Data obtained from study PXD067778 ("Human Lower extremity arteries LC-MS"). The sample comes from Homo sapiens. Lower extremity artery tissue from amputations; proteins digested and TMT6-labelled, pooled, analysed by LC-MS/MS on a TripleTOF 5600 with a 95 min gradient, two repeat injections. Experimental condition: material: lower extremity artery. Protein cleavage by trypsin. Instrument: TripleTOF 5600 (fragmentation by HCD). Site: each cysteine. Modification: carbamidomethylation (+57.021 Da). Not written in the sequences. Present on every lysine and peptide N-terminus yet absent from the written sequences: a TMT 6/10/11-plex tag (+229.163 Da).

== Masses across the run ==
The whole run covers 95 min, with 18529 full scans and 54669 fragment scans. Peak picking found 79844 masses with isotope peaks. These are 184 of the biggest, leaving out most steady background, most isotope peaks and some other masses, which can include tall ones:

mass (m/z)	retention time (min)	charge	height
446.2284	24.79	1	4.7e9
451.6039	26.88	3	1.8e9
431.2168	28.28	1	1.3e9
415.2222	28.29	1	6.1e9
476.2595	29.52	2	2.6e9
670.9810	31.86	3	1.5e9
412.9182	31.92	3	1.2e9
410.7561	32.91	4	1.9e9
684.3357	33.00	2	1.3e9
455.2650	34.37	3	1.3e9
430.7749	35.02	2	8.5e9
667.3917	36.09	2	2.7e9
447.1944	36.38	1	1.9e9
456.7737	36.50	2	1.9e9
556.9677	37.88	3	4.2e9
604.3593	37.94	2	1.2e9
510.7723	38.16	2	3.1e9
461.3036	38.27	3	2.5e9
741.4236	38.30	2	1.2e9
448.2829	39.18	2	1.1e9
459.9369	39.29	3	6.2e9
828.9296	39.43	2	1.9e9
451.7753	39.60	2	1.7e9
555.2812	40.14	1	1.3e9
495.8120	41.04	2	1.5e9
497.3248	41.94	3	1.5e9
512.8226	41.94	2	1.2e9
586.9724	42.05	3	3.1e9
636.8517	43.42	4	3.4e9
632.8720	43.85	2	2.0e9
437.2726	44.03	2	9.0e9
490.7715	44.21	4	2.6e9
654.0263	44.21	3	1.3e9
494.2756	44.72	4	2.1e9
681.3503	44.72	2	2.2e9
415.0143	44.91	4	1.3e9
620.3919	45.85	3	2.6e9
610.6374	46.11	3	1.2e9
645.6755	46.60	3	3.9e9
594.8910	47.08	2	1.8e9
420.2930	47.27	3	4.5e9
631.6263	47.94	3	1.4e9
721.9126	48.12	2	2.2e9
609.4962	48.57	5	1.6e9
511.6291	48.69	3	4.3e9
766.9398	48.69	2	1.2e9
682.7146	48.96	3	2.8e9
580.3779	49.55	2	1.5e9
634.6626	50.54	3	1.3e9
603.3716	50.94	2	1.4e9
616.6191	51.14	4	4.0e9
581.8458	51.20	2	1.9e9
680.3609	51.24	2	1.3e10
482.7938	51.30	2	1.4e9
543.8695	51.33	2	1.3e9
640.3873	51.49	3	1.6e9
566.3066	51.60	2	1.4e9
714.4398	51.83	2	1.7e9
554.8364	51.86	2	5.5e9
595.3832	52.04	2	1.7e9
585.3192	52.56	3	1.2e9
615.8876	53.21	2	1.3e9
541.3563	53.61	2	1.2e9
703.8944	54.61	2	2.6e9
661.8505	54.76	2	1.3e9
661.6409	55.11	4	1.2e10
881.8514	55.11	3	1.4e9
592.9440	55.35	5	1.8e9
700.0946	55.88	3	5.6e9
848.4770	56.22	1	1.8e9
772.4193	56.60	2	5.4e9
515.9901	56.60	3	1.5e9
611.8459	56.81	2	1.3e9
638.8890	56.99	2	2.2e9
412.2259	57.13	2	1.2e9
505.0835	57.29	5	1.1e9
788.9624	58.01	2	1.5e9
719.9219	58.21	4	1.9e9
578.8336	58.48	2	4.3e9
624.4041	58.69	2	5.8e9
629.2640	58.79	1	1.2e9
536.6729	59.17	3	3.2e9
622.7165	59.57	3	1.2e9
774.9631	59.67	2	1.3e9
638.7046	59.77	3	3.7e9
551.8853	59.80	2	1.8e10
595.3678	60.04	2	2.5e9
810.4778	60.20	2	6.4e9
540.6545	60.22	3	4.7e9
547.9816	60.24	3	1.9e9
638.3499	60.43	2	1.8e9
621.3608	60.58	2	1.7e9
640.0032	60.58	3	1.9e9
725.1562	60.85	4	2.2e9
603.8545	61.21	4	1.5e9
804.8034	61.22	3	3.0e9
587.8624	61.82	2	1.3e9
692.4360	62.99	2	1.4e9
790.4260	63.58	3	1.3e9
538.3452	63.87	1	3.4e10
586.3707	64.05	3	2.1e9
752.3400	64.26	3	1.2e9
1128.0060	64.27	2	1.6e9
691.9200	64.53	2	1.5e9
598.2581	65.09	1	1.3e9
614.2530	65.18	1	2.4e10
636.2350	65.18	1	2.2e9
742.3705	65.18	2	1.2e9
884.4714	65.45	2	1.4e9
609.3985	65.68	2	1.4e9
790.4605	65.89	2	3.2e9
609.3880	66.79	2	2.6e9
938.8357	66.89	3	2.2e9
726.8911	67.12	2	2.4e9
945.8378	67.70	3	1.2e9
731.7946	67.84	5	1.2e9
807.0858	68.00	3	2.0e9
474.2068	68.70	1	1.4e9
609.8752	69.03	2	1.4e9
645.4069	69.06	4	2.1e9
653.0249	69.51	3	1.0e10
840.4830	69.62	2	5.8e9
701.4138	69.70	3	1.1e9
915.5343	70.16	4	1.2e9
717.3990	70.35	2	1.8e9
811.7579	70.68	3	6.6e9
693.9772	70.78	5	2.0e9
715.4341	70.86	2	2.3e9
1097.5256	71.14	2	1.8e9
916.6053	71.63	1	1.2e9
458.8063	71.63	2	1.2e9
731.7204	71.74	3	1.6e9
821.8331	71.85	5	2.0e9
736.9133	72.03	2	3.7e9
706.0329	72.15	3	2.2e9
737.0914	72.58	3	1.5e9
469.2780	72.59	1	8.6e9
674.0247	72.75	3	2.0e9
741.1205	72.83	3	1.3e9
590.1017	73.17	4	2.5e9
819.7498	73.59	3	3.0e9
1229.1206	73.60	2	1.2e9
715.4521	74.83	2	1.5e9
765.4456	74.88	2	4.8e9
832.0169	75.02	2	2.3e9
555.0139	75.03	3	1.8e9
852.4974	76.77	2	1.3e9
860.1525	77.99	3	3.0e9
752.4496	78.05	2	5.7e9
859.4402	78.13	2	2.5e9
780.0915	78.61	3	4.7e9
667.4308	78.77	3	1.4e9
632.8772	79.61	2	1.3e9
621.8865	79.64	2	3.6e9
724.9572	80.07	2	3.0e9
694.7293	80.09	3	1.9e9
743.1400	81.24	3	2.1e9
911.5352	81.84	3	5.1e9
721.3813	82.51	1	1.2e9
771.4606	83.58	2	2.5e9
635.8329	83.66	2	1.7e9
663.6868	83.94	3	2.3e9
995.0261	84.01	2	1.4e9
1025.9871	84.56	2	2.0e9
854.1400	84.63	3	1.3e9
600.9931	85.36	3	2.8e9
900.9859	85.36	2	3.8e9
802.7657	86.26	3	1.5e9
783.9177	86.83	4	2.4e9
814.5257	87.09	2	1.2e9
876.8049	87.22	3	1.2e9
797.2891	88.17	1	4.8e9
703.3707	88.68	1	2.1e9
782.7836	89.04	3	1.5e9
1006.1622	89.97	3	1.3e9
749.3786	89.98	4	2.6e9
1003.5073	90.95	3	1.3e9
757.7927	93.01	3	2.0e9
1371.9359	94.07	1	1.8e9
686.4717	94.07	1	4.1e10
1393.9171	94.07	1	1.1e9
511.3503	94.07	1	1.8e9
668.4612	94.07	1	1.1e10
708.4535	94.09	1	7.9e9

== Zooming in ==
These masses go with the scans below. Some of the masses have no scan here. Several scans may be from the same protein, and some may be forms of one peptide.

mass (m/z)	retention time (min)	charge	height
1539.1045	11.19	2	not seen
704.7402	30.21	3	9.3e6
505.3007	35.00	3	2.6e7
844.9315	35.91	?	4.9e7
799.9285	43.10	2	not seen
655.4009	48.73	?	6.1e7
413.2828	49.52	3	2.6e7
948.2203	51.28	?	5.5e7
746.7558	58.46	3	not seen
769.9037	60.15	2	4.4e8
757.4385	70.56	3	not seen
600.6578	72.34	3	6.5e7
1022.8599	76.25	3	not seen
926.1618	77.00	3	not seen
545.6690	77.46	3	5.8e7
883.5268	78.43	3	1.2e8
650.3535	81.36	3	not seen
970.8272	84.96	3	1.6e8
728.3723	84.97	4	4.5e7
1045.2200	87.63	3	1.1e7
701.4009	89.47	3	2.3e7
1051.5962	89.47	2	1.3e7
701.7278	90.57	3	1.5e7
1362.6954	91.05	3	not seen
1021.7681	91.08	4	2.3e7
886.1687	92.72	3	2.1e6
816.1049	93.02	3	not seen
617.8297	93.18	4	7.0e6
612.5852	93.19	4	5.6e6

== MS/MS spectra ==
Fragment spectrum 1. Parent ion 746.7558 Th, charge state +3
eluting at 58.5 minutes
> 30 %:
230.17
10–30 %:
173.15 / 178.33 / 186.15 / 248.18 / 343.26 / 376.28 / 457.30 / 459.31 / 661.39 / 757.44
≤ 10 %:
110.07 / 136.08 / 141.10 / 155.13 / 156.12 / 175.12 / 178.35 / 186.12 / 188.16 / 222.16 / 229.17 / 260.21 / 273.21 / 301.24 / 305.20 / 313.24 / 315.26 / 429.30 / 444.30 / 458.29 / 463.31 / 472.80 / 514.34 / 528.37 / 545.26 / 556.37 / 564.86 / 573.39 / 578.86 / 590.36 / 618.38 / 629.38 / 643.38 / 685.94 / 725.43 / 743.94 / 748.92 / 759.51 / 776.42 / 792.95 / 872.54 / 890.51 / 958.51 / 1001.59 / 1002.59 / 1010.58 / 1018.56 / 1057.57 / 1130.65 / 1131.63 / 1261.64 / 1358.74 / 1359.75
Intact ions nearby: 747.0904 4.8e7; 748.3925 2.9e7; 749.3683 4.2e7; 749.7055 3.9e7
Assignments: 230.17 = whole tag; 315.26 = a1; 343.26 = b1; 376.28 = y1; 429.30 = a2; 457.30 = b2; 514.34 = b5(2+); 528.37 = a3; 556.37 = b3; 578.86 = b6(2+); 590.36 = y3-CH4SO; 643.38 = b7(2+); 661.39 = y4-CH4SO; 725.43 = prec-CH4SO(3+); 748.92 = b9-NH3(2+); 757.44 = b9(2+); 776.42 = y5-CH4SO; 792.95 = b10(2+); 1261.64 = y9-CH4SO
Possible sequences:
* LNVKNEELDAM(ox)MK [55%]
* LNVKNEELDAMM(ox)K [40%]
Too few site-determining ions to place the modification firmly.
From: Myosin regulatory light chain 11 (MYL11, Q96A32)

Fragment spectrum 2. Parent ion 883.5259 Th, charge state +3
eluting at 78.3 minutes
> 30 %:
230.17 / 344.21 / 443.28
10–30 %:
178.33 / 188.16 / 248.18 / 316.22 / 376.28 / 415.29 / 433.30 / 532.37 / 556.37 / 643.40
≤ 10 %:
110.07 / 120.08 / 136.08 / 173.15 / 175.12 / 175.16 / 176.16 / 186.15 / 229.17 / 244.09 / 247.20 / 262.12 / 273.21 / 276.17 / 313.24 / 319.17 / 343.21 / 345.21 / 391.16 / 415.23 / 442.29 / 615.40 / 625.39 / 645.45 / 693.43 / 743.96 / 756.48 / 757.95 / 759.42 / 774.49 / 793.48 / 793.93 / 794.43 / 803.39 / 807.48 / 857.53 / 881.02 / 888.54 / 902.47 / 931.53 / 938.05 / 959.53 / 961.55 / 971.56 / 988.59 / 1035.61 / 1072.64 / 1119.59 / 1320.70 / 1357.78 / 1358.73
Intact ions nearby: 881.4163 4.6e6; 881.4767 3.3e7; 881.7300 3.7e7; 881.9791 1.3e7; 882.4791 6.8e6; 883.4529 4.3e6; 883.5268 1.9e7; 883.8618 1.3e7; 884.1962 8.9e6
Assignments: 120.08 = imm(F); 230.17 = whole tag; 244.09 = int. NE; 262.12 = int. FN; 316.22 = a1; 344.21 = b1; 376.28 = y1; 391.16 = int. FNE; 415.29 = a2; 433.30 = y2; 443.28 = b2; 532.37 = y3; 556.37 = b3; 615.40 = a4; 625.39 = b4-H2O; 643.40 = b4; 645.45 = y4; 693.43 = b9(2+); 756.48 = b5; 757.95 = b10(2+); 774.49 = y5; 807.48 = b11(2+); 857.53 = b6; 881.02 = b12(2+); 888.54 = y6; 938.05 = b13(2+); 971.56 = b7; 1035.61 = y7
Possible sequences:
* NVLSLTNKGEVFNELVGK [99%]
From: Integrin beta-1 (ITGB1, P05556)

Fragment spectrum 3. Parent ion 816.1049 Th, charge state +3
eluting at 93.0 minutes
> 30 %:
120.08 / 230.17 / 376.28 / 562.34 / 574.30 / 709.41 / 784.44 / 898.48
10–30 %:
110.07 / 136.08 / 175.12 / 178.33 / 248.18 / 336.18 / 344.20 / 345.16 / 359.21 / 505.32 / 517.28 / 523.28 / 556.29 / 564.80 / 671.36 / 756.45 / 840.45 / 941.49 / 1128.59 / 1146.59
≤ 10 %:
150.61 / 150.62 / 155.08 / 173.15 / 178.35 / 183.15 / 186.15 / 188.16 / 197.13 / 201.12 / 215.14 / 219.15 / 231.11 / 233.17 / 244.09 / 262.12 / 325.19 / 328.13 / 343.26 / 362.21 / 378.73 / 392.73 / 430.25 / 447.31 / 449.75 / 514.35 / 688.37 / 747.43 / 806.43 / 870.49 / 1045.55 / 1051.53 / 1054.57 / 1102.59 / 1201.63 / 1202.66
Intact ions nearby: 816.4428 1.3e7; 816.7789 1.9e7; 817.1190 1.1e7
Assignments: 120.08 = imm(F); 155.08 = int. GP; 197.13 = int. LT-H2O; 201.12 = int. TV; 215.14 = int. LT; 230.17 = whole tag; 262.12 = int. NF; 325.19 = int. PIN; 359.21 = b1; 376.28 = y1; 430.25 = b2; 505.32 = y2; 517.28 = b3; 556.29 = b4-H2O; 562.34 = y3; 574.30 = b4; 671.36 = b5; 709.41 = y4; 756.45 = a6; 784.44 = b6; 840.45 = y5; 870.49 = a7; 898.48 = b7; 941.49 = y6; 1045.55 = b8; 1054.57 = y7; 1128.59 = b9-H2O; 1146.59 = b9; 1201.63 = y8
Possible sequences:
* EASGPINFTVFLTMFGEK [90%]
From: Myosin regulatory light chain 11 (MYL11, Q96A32)

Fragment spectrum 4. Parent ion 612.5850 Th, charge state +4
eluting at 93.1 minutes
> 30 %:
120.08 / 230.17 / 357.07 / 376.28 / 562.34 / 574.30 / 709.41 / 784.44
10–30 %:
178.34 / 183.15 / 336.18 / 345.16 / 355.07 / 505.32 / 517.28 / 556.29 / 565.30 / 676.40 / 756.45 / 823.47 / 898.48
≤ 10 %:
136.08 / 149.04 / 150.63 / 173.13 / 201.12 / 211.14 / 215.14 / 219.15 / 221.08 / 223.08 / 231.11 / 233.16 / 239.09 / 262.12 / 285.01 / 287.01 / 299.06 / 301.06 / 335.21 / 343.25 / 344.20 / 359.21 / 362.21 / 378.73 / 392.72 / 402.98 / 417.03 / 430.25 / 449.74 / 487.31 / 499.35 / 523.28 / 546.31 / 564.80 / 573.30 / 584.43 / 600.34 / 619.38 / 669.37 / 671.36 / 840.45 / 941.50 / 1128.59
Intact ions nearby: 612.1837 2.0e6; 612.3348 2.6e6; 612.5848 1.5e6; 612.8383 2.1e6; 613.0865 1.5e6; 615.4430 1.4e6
Assignments: 120.08 = imm(F); 173.13 = int. TV-CO; 183.15 = int. PI-CO; 201.12 = int. TV; 211.14 = int. PI; 215.14 = int. LT; 230.17 = whole tag; 262.12 = int. NF; 344.20 = int. FLT-H2O; 359.21 = b1; 362.21 = int. FLT; 376.28 = y1; 430.25 = b2; 487.31 = y2-H2O; 505.32 = y2; 517.28 = b3; 546.31 = a4; 556.29 = b4-H2O; 562.34 = y3; 573.30 = int. PINFT; 574.30 = b4; 671.36 = b5; 709.41 = y4; 756.45 = a6; 784.44 = b6; 840.45 = y5; 898.48 = b7; 941.50 = y6; 1128.59 = b9-H2O
Possible sequences:
* EASGPINFTVFLTMFGEK selected as M+1 [99%]
From: Myosin regulatory light chain 11 (MYL11, Q96A32)

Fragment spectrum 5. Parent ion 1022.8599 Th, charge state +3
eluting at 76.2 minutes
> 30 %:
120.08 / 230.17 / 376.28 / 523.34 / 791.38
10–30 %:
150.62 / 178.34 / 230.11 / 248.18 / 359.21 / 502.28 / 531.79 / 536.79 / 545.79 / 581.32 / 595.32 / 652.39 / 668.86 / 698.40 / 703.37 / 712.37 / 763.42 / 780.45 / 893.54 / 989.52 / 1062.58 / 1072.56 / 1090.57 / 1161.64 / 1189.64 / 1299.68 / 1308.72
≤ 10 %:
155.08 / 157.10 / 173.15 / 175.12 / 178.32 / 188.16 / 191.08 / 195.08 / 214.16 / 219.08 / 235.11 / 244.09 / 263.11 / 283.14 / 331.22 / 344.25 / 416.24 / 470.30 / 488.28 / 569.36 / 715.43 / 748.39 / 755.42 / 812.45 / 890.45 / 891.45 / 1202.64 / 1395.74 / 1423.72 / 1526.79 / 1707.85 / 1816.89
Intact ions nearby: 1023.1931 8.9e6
Assignments: 120.08 = imm(F); 191.08 = int. SM-CO; 219.08 = int. SM; 230.11 = int. QT; 230.17 = whole tag; 235.11 = int. FS; 244.09 = int. DQ; 263.11 = int. FD; 376.28 = y1; 470.30 = b2-NH3; 502.28 = b8(2+); 523.34 = y2; 536.79 = b9-H2O(2+); 545.79 = b9(2+); 569.36 = b3-NH3; 595.32 = b10(2+); 652.39 = y3; 668.86 = b11(2+); 698.40 = b4-NH3; 703.37 = b12-H2O(2+); 712.37 = b12(2+); 715.43 = b4; 748.39 = y10-NH3(2+); 755.42 = b5-NH3; 763.42 = y4-NH3; 780.45 = y4; 812.45 = b6-NH3; 893.54 = y5; 1062.58 = a9; 1072.56 = b9-H2O; 1090.57 = b9; 1161.64 = a10; 1189.64 = b10; 1816.89 = b15
Possible sequences:
* RTVEGGSSSVFSMFDQTQIQEFK [98%]
From: Myosin regulatory light chain 11 (MYL11, Q96A32)

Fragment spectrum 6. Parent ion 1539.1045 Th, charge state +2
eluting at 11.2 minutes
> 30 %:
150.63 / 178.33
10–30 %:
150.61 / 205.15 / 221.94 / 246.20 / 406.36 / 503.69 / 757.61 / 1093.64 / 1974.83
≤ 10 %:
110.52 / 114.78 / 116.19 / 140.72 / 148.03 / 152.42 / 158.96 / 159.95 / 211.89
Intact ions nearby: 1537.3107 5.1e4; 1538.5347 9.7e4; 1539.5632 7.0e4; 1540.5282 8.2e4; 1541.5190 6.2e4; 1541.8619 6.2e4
Assignments: -
Possible sequences: no confident match

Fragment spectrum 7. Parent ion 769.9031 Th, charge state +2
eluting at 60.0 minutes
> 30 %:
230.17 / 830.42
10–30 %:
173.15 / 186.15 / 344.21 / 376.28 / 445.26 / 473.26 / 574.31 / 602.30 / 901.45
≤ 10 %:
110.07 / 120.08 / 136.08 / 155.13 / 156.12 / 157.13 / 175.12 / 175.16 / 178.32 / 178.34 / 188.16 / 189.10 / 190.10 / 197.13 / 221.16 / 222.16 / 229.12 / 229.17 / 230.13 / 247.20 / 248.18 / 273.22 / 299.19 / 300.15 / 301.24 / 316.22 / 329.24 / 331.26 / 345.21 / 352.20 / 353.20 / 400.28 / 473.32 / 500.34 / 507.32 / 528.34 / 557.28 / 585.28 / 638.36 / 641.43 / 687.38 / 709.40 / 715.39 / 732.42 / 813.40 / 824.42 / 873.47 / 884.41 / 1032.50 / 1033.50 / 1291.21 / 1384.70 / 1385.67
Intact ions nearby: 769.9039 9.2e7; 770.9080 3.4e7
Assignments: 229.12 = int. LD; 230.17 = whole tag; 316.22 = a1; 344.21 = b1; 376.28 = y1; 445.26 = a2; 473.26 = b2; 507.32 = y2; 574.31 = a3; 585.28 = b3-NH3; 602.30 = b3; 638.36 = y3; 709.40 = y4; 715.39 = b4; 813.40 = b5-NH3; 824.42 = y5; 830.42 = b5; 901.45 = b6; 1032.50 = b7
Possible sequences:
* NEELDAMMK [99%]
From: Myosin regulatory light chain 11 (MYL11, Q96A32)

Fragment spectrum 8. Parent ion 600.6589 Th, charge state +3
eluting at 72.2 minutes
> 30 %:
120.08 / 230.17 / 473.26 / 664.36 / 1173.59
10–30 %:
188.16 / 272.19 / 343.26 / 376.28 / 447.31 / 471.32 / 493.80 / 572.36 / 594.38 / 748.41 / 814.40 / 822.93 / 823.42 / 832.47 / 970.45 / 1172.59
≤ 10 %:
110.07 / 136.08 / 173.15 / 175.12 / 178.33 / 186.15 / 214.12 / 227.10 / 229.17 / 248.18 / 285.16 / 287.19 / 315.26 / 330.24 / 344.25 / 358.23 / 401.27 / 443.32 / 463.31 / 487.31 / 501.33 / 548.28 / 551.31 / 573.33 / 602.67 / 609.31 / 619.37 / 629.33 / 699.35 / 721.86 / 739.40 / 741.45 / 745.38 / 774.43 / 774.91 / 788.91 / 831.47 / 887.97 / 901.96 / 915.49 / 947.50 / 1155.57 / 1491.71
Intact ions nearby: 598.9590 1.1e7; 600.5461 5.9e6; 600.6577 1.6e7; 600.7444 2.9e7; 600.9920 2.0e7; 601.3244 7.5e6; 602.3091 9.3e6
Assignments: -
Possible sequences: none found

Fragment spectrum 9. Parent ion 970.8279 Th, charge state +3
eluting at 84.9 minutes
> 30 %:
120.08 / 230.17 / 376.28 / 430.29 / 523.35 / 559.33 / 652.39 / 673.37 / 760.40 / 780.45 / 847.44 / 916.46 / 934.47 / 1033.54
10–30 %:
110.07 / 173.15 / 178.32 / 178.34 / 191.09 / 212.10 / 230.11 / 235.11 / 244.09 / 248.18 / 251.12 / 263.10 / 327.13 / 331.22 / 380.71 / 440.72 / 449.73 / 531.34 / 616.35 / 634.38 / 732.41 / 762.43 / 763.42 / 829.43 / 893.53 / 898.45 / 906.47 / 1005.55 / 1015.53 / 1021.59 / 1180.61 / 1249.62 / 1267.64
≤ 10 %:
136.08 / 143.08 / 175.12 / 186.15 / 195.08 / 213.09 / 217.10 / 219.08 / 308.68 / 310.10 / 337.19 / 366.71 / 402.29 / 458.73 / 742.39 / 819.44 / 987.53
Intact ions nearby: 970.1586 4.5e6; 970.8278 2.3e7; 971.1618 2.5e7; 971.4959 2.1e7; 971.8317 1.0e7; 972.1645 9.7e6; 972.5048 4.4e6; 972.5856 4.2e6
Against scan 5, this peptide measures about 156.10 Da lighter. The peaks in common include that scan's y1, y2, y3, y4 and y5. Shifted by that mass: that scan's b4 to 559.33 (b3 here), b9 to 934.47 (b8 here), b10 to 1033.54 (b9 here).
Assignments: 120.08 = imm(F); 191.09 = int. SM-CO; 212.10 = int. QT-H2O; 217.10 = int. FS-H2O; 219.08 = int. SM; 230.11 = int. QT; 230.17 = whole tag; 235.11 = int. FS; 244.09 = int. DQ; 263.10 = int. FD; 331.22 = b1; 376.28 = y1; 402.29 = a2; 430.29 = b2; 523.35 = y2; 531.34 = a3; 559.33 = b3; 616.35 = b4; 634.38 = y3-H2O; 652.39 = y3; 673.37 = b5; 732.41 = a6; 742.39 = b6-H2O; 760.40 = b6; 762.43 = y4-H2O; 763.42 = y4-NH3; 780.45 = y4; 819.44 = a7; 829.43 = b7-H2O; 847.44 = b7; 893.53 = y5; 906.47 = a8; 916.46 = b8-H2O; 934.47 = b8; 1005.55 = a9; 1015.53 = b9-H2O; 1021.59 = y6; 1033.54 = b9; 1180.61 = b10; 1249.62 = b11-H2O; 1267.64 = b11
Possible sequences:
* TVEGGSSSVFSMFDQTQIQEFK [99%]
From: Myosin regulatory light chain 11 (MYL11, Q96A32)

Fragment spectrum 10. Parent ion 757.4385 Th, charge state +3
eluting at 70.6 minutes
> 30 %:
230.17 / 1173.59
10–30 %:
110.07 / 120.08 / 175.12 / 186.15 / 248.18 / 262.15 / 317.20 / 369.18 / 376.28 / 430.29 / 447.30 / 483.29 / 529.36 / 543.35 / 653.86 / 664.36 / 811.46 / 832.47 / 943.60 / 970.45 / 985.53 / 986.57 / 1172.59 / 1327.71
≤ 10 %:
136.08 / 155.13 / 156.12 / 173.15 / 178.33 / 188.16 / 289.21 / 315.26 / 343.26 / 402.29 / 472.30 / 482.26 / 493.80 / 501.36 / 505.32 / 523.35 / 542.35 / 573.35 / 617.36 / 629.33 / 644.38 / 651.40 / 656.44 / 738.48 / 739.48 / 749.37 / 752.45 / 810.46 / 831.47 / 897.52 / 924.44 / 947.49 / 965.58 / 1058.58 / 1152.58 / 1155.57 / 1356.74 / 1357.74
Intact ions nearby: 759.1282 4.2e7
Assignments: 120.08 = imm(F); 230.17 = whole tag; 315.26 = a1; 343.26 = b1; 376.28 = y1; 472.30 = b5(2+); 523.35 = y2; 651.40 = y4; 653.86 = b8(2+); 664.36 = y10(2+); 752.45 = y5; 810.46 = b11(2+); 943.60 = b5; 1327.71 = y10
Possible sequences:
* LKGADPEDVITGAFK plus a sodium ion in place of a proton (+21.982 Da), site not determined [90%]
From: Myosin regulatory light chain 11 (MYL11, Q96A32)

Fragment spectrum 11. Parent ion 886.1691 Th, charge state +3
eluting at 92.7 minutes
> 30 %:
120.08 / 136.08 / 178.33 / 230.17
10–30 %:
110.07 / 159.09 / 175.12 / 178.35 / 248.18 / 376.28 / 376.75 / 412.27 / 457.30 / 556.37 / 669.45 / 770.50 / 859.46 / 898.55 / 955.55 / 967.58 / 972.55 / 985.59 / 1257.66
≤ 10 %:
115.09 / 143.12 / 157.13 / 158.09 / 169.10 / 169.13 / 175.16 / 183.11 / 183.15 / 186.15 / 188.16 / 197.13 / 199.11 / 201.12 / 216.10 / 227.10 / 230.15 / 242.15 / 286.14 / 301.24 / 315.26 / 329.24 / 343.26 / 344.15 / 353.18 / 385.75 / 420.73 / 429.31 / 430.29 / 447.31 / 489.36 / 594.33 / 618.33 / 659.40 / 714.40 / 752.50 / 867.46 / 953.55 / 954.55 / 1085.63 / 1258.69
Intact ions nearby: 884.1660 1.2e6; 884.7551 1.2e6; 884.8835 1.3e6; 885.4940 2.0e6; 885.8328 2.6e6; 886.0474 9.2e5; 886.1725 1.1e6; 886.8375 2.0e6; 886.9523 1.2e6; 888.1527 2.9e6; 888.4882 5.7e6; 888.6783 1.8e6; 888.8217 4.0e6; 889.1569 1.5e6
Assignments: 158.09 = y1-NH3; 175.12 = y1; 216.10 = int. AGS; 230.17 = whole tag; 286.14 = int. LGD; 301.24 = a1; 329.24 = b1; 344.15 = int. SQQ; 457.30 = b2; 556.37 = b3; 669.45 = b4; 714.40 = y13(2+); 752.50 = b5-H2O; 770.50 = b5; 859.46 = y7; 898.55 = b7; 954.55 = y8-H2O; 967.58 = b8-H2O; 972.55 = y8; 985.59 = b8; 1085.63 = y9; 1257.66 = y11
Possible sequences:
* VQVLTAGSLMGLGDIISQQLVER [99%]
From: Mitochondrial inner membrane protein Mpv17 (MPV17, P39210)

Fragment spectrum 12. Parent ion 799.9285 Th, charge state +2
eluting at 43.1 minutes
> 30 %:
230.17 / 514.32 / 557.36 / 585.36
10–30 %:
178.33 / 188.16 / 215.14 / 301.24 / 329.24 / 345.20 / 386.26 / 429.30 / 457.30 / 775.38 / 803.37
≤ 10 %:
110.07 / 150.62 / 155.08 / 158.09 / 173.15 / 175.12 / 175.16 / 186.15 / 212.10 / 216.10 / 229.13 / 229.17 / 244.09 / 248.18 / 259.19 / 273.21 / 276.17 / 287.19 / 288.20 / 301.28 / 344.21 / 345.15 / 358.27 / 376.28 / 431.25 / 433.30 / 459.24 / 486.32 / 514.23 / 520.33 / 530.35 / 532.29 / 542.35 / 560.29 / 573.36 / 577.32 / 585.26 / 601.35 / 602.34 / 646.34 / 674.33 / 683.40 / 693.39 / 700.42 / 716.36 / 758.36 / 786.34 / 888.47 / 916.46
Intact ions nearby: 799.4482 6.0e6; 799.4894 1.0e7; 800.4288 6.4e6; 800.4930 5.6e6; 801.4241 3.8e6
Assignments: 230.17 = whole tag; 345.20 = b1; 358.27 = y1-H2O; 376.28 = y1; 431.25 = a2; 433.30 = y2; 459.24 = b2; 520.33 = y3; 532.29 = a3; 560.29 = b3; 646.34 = a4; 674.33 = b4; 683.40 = y4; 775.38 = a5; 786.34 = b5-NH3; 803.37 = b5; 888.47 = a6; 916.46 = b6
Possible sequences:
* DNTNEIYSGK [90%]
From: Integrin beta-1 (ITGB1, P05556)

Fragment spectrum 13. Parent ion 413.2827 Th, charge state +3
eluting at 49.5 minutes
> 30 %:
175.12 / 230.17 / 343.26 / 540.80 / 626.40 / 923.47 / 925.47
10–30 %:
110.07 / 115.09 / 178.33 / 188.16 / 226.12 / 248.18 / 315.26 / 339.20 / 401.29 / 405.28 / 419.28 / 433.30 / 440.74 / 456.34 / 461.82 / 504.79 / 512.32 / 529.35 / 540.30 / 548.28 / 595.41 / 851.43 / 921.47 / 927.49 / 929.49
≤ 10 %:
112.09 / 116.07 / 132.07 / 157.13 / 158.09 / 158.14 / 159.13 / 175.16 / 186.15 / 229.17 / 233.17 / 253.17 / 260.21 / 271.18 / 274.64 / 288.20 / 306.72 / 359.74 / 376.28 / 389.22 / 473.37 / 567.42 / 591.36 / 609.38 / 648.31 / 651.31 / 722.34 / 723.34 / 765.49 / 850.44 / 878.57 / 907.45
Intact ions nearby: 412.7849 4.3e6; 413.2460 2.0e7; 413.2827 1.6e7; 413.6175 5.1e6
Assignments: 112.09 = imm(R-NH3); 158.09 = y1-NH3; 175.12 = y1; 230.17 = whole tag; 271.18 = y2-NH3; 288.20 = y2; 306.72 = b3(2+); 315.26 = a1; 339.20 = int. PQI; 343.26 = b1; 401.29 = y3; 419.28 = b5(2+); 456.34 = b2; 512.32 = y4-NH3; 529.35 = y4; 595.41 = b3-NH3; 609.38 = y5-NH3; 626.40 = y5
Possible sequences:
* LLRPQILR [99%]
From: von Willebrand factor A domain-containing protein 1 (VWA1, Q6PCB0)

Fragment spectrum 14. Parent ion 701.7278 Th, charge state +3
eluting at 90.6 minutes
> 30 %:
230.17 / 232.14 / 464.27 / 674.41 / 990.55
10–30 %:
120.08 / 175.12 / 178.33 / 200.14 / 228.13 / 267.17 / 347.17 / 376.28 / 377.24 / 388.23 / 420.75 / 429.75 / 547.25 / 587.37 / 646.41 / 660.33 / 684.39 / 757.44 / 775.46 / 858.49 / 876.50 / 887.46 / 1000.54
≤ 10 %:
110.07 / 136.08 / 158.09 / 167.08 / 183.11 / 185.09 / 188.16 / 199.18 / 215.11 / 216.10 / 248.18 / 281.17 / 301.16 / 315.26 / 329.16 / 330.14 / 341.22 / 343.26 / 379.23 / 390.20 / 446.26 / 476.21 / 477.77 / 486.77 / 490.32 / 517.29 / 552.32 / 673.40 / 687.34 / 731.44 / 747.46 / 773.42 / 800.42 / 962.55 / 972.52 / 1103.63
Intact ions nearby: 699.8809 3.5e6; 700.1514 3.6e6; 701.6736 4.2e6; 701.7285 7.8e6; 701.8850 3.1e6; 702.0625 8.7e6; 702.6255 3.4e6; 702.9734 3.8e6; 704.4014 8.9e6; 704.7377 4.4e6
Assignments: 120.08 = imm(F); 158.09 = y1-NH3; 167.08 = int. SP-H2O; 175.12 = y1; 185.09 = int. SP; 200.14 = int. NL-CO; 215.11 = y2-NH3; 216.10 = int. TN; 228.13 = int. NL; 230.17 = whole tag; 232.14 = y2; 329.16 = y3-H2O; 330.14 = y3-NH3; 341.22 = int. NLI; 347.17 = y3; 377.24 = b1; 446.26 = b2-H2O; 464.27 = b2; 476.21 = y4; 547.25 = y5; 646.41 = a4; 660.33 = y6; 674.41 = b4; 747.46 = a5; 757.44 = b5-H2O; 773.42 = y7; 775.46 = b5; 858.49 = b6-H2O; 876.50 = b6; 887.46 = y8; 962.55 = a7; 990.55 = b7; 1000.54 = y9; 1103.63 = b8
Possible sequences:
* FSPLTTNLINLLAEN(deam)GR [99%]
From: ATP synthase peripheral stalk subunit OSCP, mitochondrial (ATP5PO, P48047)

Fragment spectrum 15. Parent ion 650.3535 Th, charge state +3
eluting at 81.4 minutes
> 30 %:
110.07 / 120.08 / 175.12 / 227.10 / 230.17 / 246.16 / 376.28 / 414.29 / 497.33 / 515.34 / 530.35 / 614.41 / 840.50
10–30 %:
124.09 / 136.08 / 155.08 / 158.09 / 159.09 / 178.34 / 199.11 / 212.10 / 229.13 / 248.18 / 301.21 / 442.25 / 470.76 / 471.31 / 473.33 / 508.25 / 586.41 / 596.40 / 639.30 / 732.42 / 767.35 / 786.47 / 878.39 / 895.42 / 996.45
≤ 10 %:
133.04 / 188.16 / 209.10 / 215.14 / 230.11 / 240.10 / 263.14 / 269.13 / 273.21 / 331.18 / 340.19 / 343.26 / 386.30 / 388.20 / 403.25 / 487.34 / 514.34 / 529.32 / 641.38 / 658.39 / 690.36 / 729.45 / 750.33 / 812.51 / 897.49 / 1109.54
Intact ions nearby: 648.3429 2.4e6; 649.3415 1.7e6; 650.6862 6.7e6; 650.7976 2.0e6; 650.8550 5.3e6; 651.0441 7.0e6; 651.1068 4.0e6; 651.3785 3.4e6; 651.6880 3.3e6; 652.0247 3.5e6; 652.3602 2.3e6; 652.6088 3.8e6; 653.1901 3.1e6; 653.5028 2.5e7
Assignments: 120.08 = imm(F); 158.09 = y1-NH3; 175.12 = y1; 199.11 = int. PE-CO; 212.10 = int. TQ-H2O; 215.14 = int. LT; 227.10 = int. PE; 229.13 = y2-NH3; 230.11 = int. TQ; 230.17 = whole tag; 246.16 = y2; 273.21 = a1; 301.21 = b1; 340.19 = int. PEL; 386.30 = a2; 414.29 = b2; 487.34 = a3; 497.33 = b3-H2O; 508.25 = y4; 515.34 = b3; 586.41 = a4; 596.40 = b4-H2O; 614.41 = b4; 639.30 = y5; 750.33 = y6-NH3; 767.35 = y6; 812.51 = a6; 840.50 = b6; 878.39 = y7-NH3; 895.42 = y7; 996.45 = y8; 1109.54 = y9
Possible sequences:
* ALTVPELTQQMFDAR [99%]
From: Tubulin beta-6 chain (TUBB6, Q9BUF5)

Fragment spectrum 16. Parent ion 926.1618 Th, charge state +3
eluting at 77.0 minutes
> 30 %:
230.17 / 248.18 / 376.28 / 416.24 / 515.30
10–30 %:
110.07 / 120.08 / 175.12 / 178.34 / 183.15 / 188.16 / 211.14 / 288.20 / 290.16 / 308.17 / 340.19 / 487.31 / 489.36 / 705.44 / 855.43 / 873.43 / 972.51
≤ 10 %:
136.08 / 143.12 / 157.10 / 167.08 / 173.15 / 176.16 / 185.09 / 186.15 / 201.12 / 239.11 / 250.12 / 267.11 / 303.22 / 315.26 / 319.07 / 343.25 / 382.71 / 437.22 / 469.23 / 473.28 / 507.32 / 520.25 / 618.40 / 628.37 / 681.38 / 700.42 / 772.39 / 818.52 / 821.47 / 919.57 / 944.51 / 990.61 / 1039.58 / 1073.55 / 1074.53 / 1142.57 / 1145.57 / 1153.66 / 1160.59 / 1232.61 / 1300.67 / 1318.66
Assignments: 230.17 = whole tag; 340.19 = int. PLE; 376.28 = y1; 416.24 = b2; 469.23 = int. PLEE; 487.31 = a3; 489.36 = y2; 515.30 = b3; 618.40 = y3; 705.44 = y4; 772.39 = b5; 818.52 = y5; 855.43 = b6-H2O; 873.43 = b6; 919.57 = y6; 944.51 = a7; 972.51 = b7; 990.61 = y7; 1073.55 = b8; 1142.57 = b9-H2O; 1160.59 = b9; 1318.66 = b11
Possible sequences:
* GEVPCTVTSASPLEEATLSELK [99%]
From: ATP synthase peripheral stalk subunit OSCP, mitochondrial (ATP5PO, P48047)

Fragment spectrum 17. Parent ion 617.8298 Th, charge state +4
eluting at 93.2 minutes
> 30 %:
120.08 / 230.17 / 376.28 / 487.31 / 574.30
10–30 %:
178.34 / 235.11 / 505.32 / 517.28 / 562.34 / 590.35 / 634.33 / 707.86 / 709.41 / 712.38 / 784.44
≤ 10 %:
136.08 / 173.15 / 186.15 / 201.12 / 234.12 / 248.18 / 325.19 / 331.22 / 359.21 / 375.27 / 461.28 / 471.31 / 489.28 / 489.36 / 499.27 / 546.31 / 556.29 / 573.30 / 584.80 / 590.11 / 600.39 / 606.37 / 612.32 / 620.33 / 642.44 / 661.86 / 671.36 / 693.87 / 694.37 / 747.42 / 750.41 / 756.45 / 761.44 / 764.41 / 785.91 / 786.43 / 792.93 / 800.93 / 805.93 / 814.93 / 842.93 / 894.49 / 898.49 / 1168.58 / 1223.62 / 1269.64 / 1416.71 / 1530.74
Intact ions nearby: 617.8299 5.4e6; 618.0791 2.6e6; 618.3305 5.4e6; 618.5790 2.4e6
Assignments: -
Possible sequences: no peptide assigned

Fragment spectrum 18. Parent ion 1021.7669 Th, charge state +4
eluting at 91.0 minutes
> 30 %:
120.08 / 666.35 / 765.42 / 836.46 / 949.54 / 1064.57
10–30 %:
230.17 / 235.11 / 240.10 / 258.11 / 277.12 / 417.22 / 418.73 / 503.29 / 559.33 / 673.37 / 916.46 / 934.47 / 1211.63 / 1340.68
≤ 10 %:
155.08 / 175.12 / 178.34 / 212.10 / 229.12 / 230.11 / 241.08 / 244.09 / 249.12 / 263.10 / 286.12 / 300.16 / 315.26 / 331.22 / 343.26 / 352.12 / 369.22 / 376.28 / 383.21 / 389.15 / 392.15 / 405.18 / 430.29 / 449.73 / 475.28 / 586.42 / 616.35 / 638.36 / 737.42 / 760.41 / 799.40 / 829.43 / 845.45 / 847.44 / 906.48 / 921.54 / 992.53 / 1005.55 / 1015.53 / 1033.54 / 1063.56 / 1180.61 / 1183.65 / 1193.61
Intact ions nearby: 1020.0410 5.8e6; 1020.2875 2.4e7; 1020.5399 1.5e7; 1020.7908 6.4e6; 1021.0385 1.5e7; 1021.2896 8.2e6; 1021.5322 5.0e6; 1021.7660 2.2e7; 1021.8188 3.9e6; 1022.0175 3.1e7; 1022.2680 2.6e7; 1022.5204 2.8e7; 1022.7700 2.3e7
Compared with scan 9, this peptide measures about 1173.58 Da heavier. Recurring here: that scan's b3, b4, b5, b6, b7, b8, b9 and b10.
Assignments: 120.08 = imm(F); 175.12 = y1; 230.17 = whole tag; 244.09 = int. EGG; 331.22 = b1; 405.18 = int. QEF; 417.22 = y3; 430.29 = b2; 559.33 = b3; 616.35 = b4; 673.37 = b5; 760.41 = b6; 829.43 = b7-H2O; 845.45 = y7; 847.44 = b7; 906.48 = a8; 916.46 = b8-H2O; 934.47 = b8; 992.53 = y8; 1005.55 = a9; 1015.53 = b9-H2O; 1033.54 = b9; 1063.56 = y9; 1180.61 = b10
Possible sequences:
* TVEGGSSSVFSMFDQTQIQEFKEAFTVIDQNR [90%]
From: Myosin regulatory light chain 11 (MYL11, Q96A32)

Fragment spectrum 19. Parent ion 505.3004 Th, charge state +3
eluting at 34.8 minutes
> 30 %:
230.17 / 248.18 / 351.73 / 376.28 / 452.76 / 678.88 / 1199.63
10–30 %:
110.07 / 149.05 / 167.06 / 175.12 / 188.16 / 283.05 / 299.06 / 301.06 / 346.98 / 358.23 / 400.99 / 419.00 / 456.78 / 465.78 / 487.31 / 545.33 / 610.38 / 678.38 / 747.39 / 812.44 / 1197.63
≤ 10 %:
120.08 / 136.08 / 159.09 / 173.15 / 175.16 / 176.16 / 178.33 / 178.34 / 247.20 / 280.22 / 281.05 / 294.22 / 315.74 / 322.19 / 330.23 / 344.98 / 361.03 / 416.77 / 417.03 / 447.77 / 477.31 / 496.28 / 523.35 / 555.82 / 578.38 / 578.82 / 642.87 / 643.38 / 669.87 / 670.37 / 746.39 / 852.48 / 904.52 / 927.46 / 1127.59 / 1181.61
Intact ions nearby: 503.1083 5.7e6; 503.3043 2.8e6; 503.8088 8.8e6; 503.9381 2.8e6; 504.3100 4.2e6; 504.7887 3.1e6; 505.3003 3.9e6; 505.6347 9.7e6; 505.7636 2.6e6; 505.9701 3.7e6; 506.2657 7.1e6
Assignments: 120.08 = imm(F); 230.17 = whole tag; 294.22 = b1(2+); 351.73 = b2(2+); 376.28 = y1; 452.76 = b4(2+); 496.28 = b5(2+); 523.35 = y2; 610.38 = y3; 812.44 = y5; 904.52 = b4; 927.46 = y6
Possible sequences:
* KDSDSFK [99%]
From: Integrin beta-1 (ITGB1, P05556)

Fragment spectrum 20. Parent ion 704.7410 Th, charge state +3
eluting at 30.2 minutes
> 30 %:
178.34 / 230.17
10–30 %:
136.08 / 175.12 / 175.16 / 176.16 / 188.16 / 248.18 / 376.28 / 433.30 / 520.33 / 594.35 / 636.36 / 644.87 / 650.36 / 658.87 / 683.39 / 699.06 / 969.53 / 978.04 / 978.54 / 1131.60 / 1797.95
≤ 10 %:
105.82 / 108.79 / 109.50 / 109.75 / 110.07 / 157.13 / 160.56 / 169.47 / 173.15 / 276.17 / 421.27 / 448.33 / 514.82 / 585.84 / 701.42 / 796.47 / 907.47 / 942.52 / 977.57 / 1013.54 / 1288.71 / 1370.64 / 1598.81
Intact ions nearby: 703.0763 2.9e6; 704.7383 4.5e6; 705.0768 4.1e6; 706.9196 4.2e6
Compared with scan 12, this peptide measures about 513.36 Da heavier. Recurring here: that scan's y1, y2, y3 and y4.
Assignments: 136.08 = imm(Y); 230.17 = whole tag; 376.28 = y1; 421.27 = b3-NH3(2+); 433.30 = y2; 520.33 = y3; 585.84 = b6-NH3(2+); 594.35 = b6(2+); 650.36 = b7-NH3(2+); 658.87 = b7(2+); 683.39 = y4; 699.06 = prec-NH3(3+)
Possible sequences:
* KRDNTNEIYSGK [99%]
From: Integrin beta-1 (ITGB1, P05556)

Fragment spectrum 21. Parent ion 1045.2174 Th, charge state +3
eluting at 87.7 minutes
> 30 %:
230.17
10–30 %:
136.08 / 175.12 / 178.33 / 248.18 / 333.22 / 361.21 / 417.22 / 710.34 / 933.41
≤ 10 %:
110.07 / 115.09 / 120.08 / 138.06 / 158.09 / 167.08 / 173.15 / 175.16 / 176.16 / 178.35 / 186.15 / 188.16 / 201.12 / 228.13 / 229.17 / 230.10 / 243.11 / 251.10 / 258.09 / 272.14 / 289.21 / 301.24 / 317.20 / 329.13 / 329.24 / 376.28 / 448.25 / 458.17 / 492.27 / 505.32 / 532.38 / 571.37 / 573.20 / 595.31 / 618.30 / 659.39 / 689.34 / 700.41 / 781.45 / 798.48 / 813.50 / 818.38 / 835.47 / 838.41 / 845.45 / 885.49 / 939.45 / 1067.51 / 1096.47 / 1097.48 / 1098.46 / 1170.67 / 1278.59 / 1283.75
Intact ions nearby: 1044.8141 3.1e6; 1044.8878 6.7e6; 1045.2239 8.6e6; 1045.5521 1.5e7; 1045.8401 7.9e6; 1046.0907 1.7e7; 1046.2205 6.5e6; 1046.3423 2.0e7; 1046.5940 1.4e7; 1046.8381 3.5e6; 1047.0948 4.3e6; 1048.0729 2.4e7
Against scan 18, this peptide measures about 950.41 Da lighter. The peaks in common include scan 18's y1, y3 and y7.
Assignments: 120.08 = imm(F); 158.09 = y1-NH3; 175.12 = y1; 230.17 = whole tag; 272.14 = y2-NH3; 289.21 = a1; 317.20 = b1; 417.22 = y3; 448.25 = b2; 595.31 = b3; 710.34 = b4; 838.41 = b5; 845.45 = y7; 939.45 = b6; 1067.51 = b7
Possible sequences:
* SMFDQTQIQEFKEAFTVIDQNR [90%]
From: Myosin regulatory light chain 11 (MYL11, Q96A32)

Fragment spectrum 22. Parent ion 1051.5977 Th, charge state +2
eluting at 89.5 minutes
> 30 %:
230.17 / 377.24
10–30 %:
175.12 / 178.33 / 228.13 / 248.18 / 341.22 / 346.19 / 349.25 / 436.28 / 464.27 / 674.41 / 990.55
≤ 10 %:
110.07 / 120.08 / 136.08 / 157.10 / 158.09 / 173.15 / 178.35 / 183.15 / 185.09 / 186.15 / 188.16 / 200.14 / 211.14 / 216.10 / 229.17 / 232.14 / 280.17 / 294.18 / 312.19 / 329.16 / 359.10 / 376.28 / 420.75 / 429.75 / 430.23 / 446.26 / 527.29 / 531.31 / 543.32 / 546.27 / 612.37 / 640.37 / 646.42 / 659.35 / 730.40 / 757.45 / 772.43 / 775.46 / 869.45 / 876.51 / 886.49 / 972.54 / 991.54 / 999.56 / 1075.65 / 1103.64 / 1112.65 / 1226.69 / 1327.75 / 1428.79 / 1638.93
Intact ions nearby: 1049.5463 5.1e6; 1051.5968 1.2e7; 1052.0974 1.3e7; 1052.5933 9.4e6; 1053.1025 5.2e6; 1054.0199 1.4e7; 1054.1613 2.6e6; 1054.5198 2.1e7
Relative to scan 14, this peptide measures about 0.98 Da lighter. Shared peaks include scan 14's b2, b4, b5, b6, b7, b8, y1 and y2. Shifted by that mass: that scan's y3 to 346.19, y5 to 546.27, y6 to 659.35, y7 to 772.43, y8 to 886.49.
Assignments: 120.08 = imm(F); 157.10 = int. SP-CO; 158.09 = y1-NH3; 175.12 = y1; 183.15 = int. PL-CO; 185.09 = int. SP; 200.14 = int. NL-CO; 211.14 = int. PL; 216.10 = int. TN; 228.13 = int. NL; 230.17 = whole tag; 232.14 = y2; 294.18 = int. PLT-H2O; 312.19 = int. PLT; 329.16 = y3-NH3; 341.22 = int. NLI; 346.19 = y3; 349.25 = a1; 377.24 = b1; 430.23 = int. LTTN; 436.28 = a2; 446.26 = b2-H2O; 464.27 = b2; 527.29 = int. PLTTN; 543.32 = b3-H2O; 546.27 = y5; 640.37 = int. PLTTNL; 646.42 = a4; 659.35 = y6; 674.41 = b4; 757.45 = b5-H2O; 772.43 = y7; 775.46 = b5; 869.45 = y8-NH3; 876.51 = b6; 886.49 = y8; 972.54 = b7-H2O; 990.55 = b7; 999.56 = y9; 1103.64 = b8; 1112.65 = y10; 1226.69 = y11; 1327.75 = y12; 1428.79 = y13; 1638.93 = y15
Possible sequences:
* FSPLTTNLINLLAENGR [99%]
From: ATP synthase peripheral stalk subunit OSCP, mitochondrial (ATP5PO, P48047)

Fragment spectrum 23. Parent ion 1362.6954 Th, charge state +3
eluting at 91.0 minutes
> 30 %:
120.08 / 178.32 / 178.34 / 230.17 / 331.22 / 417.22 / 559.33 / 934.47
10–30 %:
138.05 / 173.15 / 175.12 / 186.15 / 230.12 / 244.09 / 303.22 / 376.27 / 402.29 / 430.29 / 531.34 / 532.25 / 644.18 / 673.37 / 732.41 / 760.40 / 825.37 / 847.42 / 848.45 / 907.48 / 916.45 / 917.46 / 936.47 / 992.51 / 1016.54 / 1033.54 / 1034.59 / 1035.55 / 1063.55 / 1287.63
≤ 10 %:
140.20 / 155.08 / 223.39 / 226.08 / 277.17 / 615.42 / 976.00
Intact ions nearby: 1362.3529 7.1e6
Assignments: 120.08 = imm(F); 175.12 = y1; 230.12 = int. QT; 230.17 = whole tag; 244.09 = int. DQ; 303.22 = a1; 331.22 = b1; 402.29 = a2; 417.22 = y3; 430.29 = b2; 532.25 = y4; 559.33 = b3; 673.37 = b5; 732.41 = a6; 760.40 = b6; 916.45 = b8-H2O; 917.46 = b8-H2O isotope; 934.47 = b8; 992.51 = y8; 1033.54 = b9; 1063.55 = y9
Possible sequences:
* TVEGGSSSVFSMFDQTQIQEFKEAFTVIDQNR selected as M+2 [85%]
From: Myosin regulatory light chain 11 (MYL11, Q96A32)

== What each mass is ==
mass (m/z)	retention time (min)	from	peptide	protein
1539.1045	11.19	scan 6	unknown	-
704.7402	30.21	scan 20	KRDNTNEIYSGK	ITGB1
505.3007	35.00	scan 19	KDSDSFK	ITGB1
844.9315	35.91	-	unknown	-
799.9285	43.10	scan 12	DNTNEIYSGK	ITGB1
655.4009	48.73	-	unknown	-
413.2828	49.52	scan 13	LLRPQILR	VWA1
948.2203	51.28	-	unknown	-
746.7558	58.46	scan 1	LNVKNEELDAM(ox)MK (site uncertain)	MYL11
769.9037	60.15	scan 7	NEELDAMMK	MYL11
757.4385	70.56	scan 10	LKGADPEDVITGAFK and a sodium ion in place of a proton (+21.982 Da), position not fixed by the fragments	MYL11
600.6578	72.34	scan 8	unknown	-
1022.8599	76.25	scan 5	RTVEGGSSSVFSMFDQTQIQEFK	MYL11
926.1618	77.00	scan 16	GEVPCTVTSASPLEEATLSELK	ATP5PO
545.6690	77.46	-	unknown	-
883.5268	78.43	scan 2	NVLSLTNKGEVFNELVGK	ITGB1
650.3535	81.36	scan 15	ALTVPELTQQMFDAR	TUBB6
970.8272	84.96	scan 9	TVEGGSSSVFSMFDQTQIQEFK	MYL11
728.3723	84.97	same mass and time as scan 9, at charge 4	TVEGGSSSVFSMFDQTQIQEFK	MYL11
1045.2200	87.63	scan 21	SMFDQTQIQEFKEAFTVIDQNR	MYL11
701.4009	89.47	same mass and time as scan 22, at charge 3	FSPLTTNLINLLAENGR	ATP5PO
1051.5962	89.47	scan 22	FSPLTTNLINLLAENGR	ATP5PO
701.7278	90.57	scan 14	FSPLTTNLINLLAEN(deam)GR	ATP5PO
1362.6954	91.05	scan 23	TVEGGSSSVFSMFDQTQIQEFKEAFTVIDQNR selected as M+2	MYL11
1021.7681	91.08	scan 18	TVEGGSSSVFSMFDQTQIQEFKEAFTVIDQNR	MYL11
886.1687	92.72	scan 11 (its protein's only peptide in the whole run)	VQVLTAGSLMGLGDIISQQLVER	MPV17 (rests on one peptide)
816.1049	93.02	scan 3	EASGPINFTVFLTMFGEK	MYL11
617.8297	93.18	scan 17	unknown	-
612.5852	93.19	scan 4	EASGPINFTVFLTMFGEK selected as M+1	MYL11

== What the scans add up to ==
- Scans 1, 3, 4, 5, 7, 9, 10, 18, 21 and 23: 8 peptides of Myosin regulatory light chain 11 (MYL11, Q96A32). These scans cover residues 9-41 and 60-105 of its 169 residues.
- Scans 2, 12, 19 and 20: 4 peptides of Integrin beta-1 (ITGB1, P05556). These scans cover residues 221-238, 438-444 and 540-551 of its 798 residues.
- Scans 14, 16 and 22: 2 peptides of ATP synthase peripheral stalk subunit OSCP, mitochondrial (ATP5PO, P48047). These scans cover residues 101-117 and 137-158 of its 213 residues.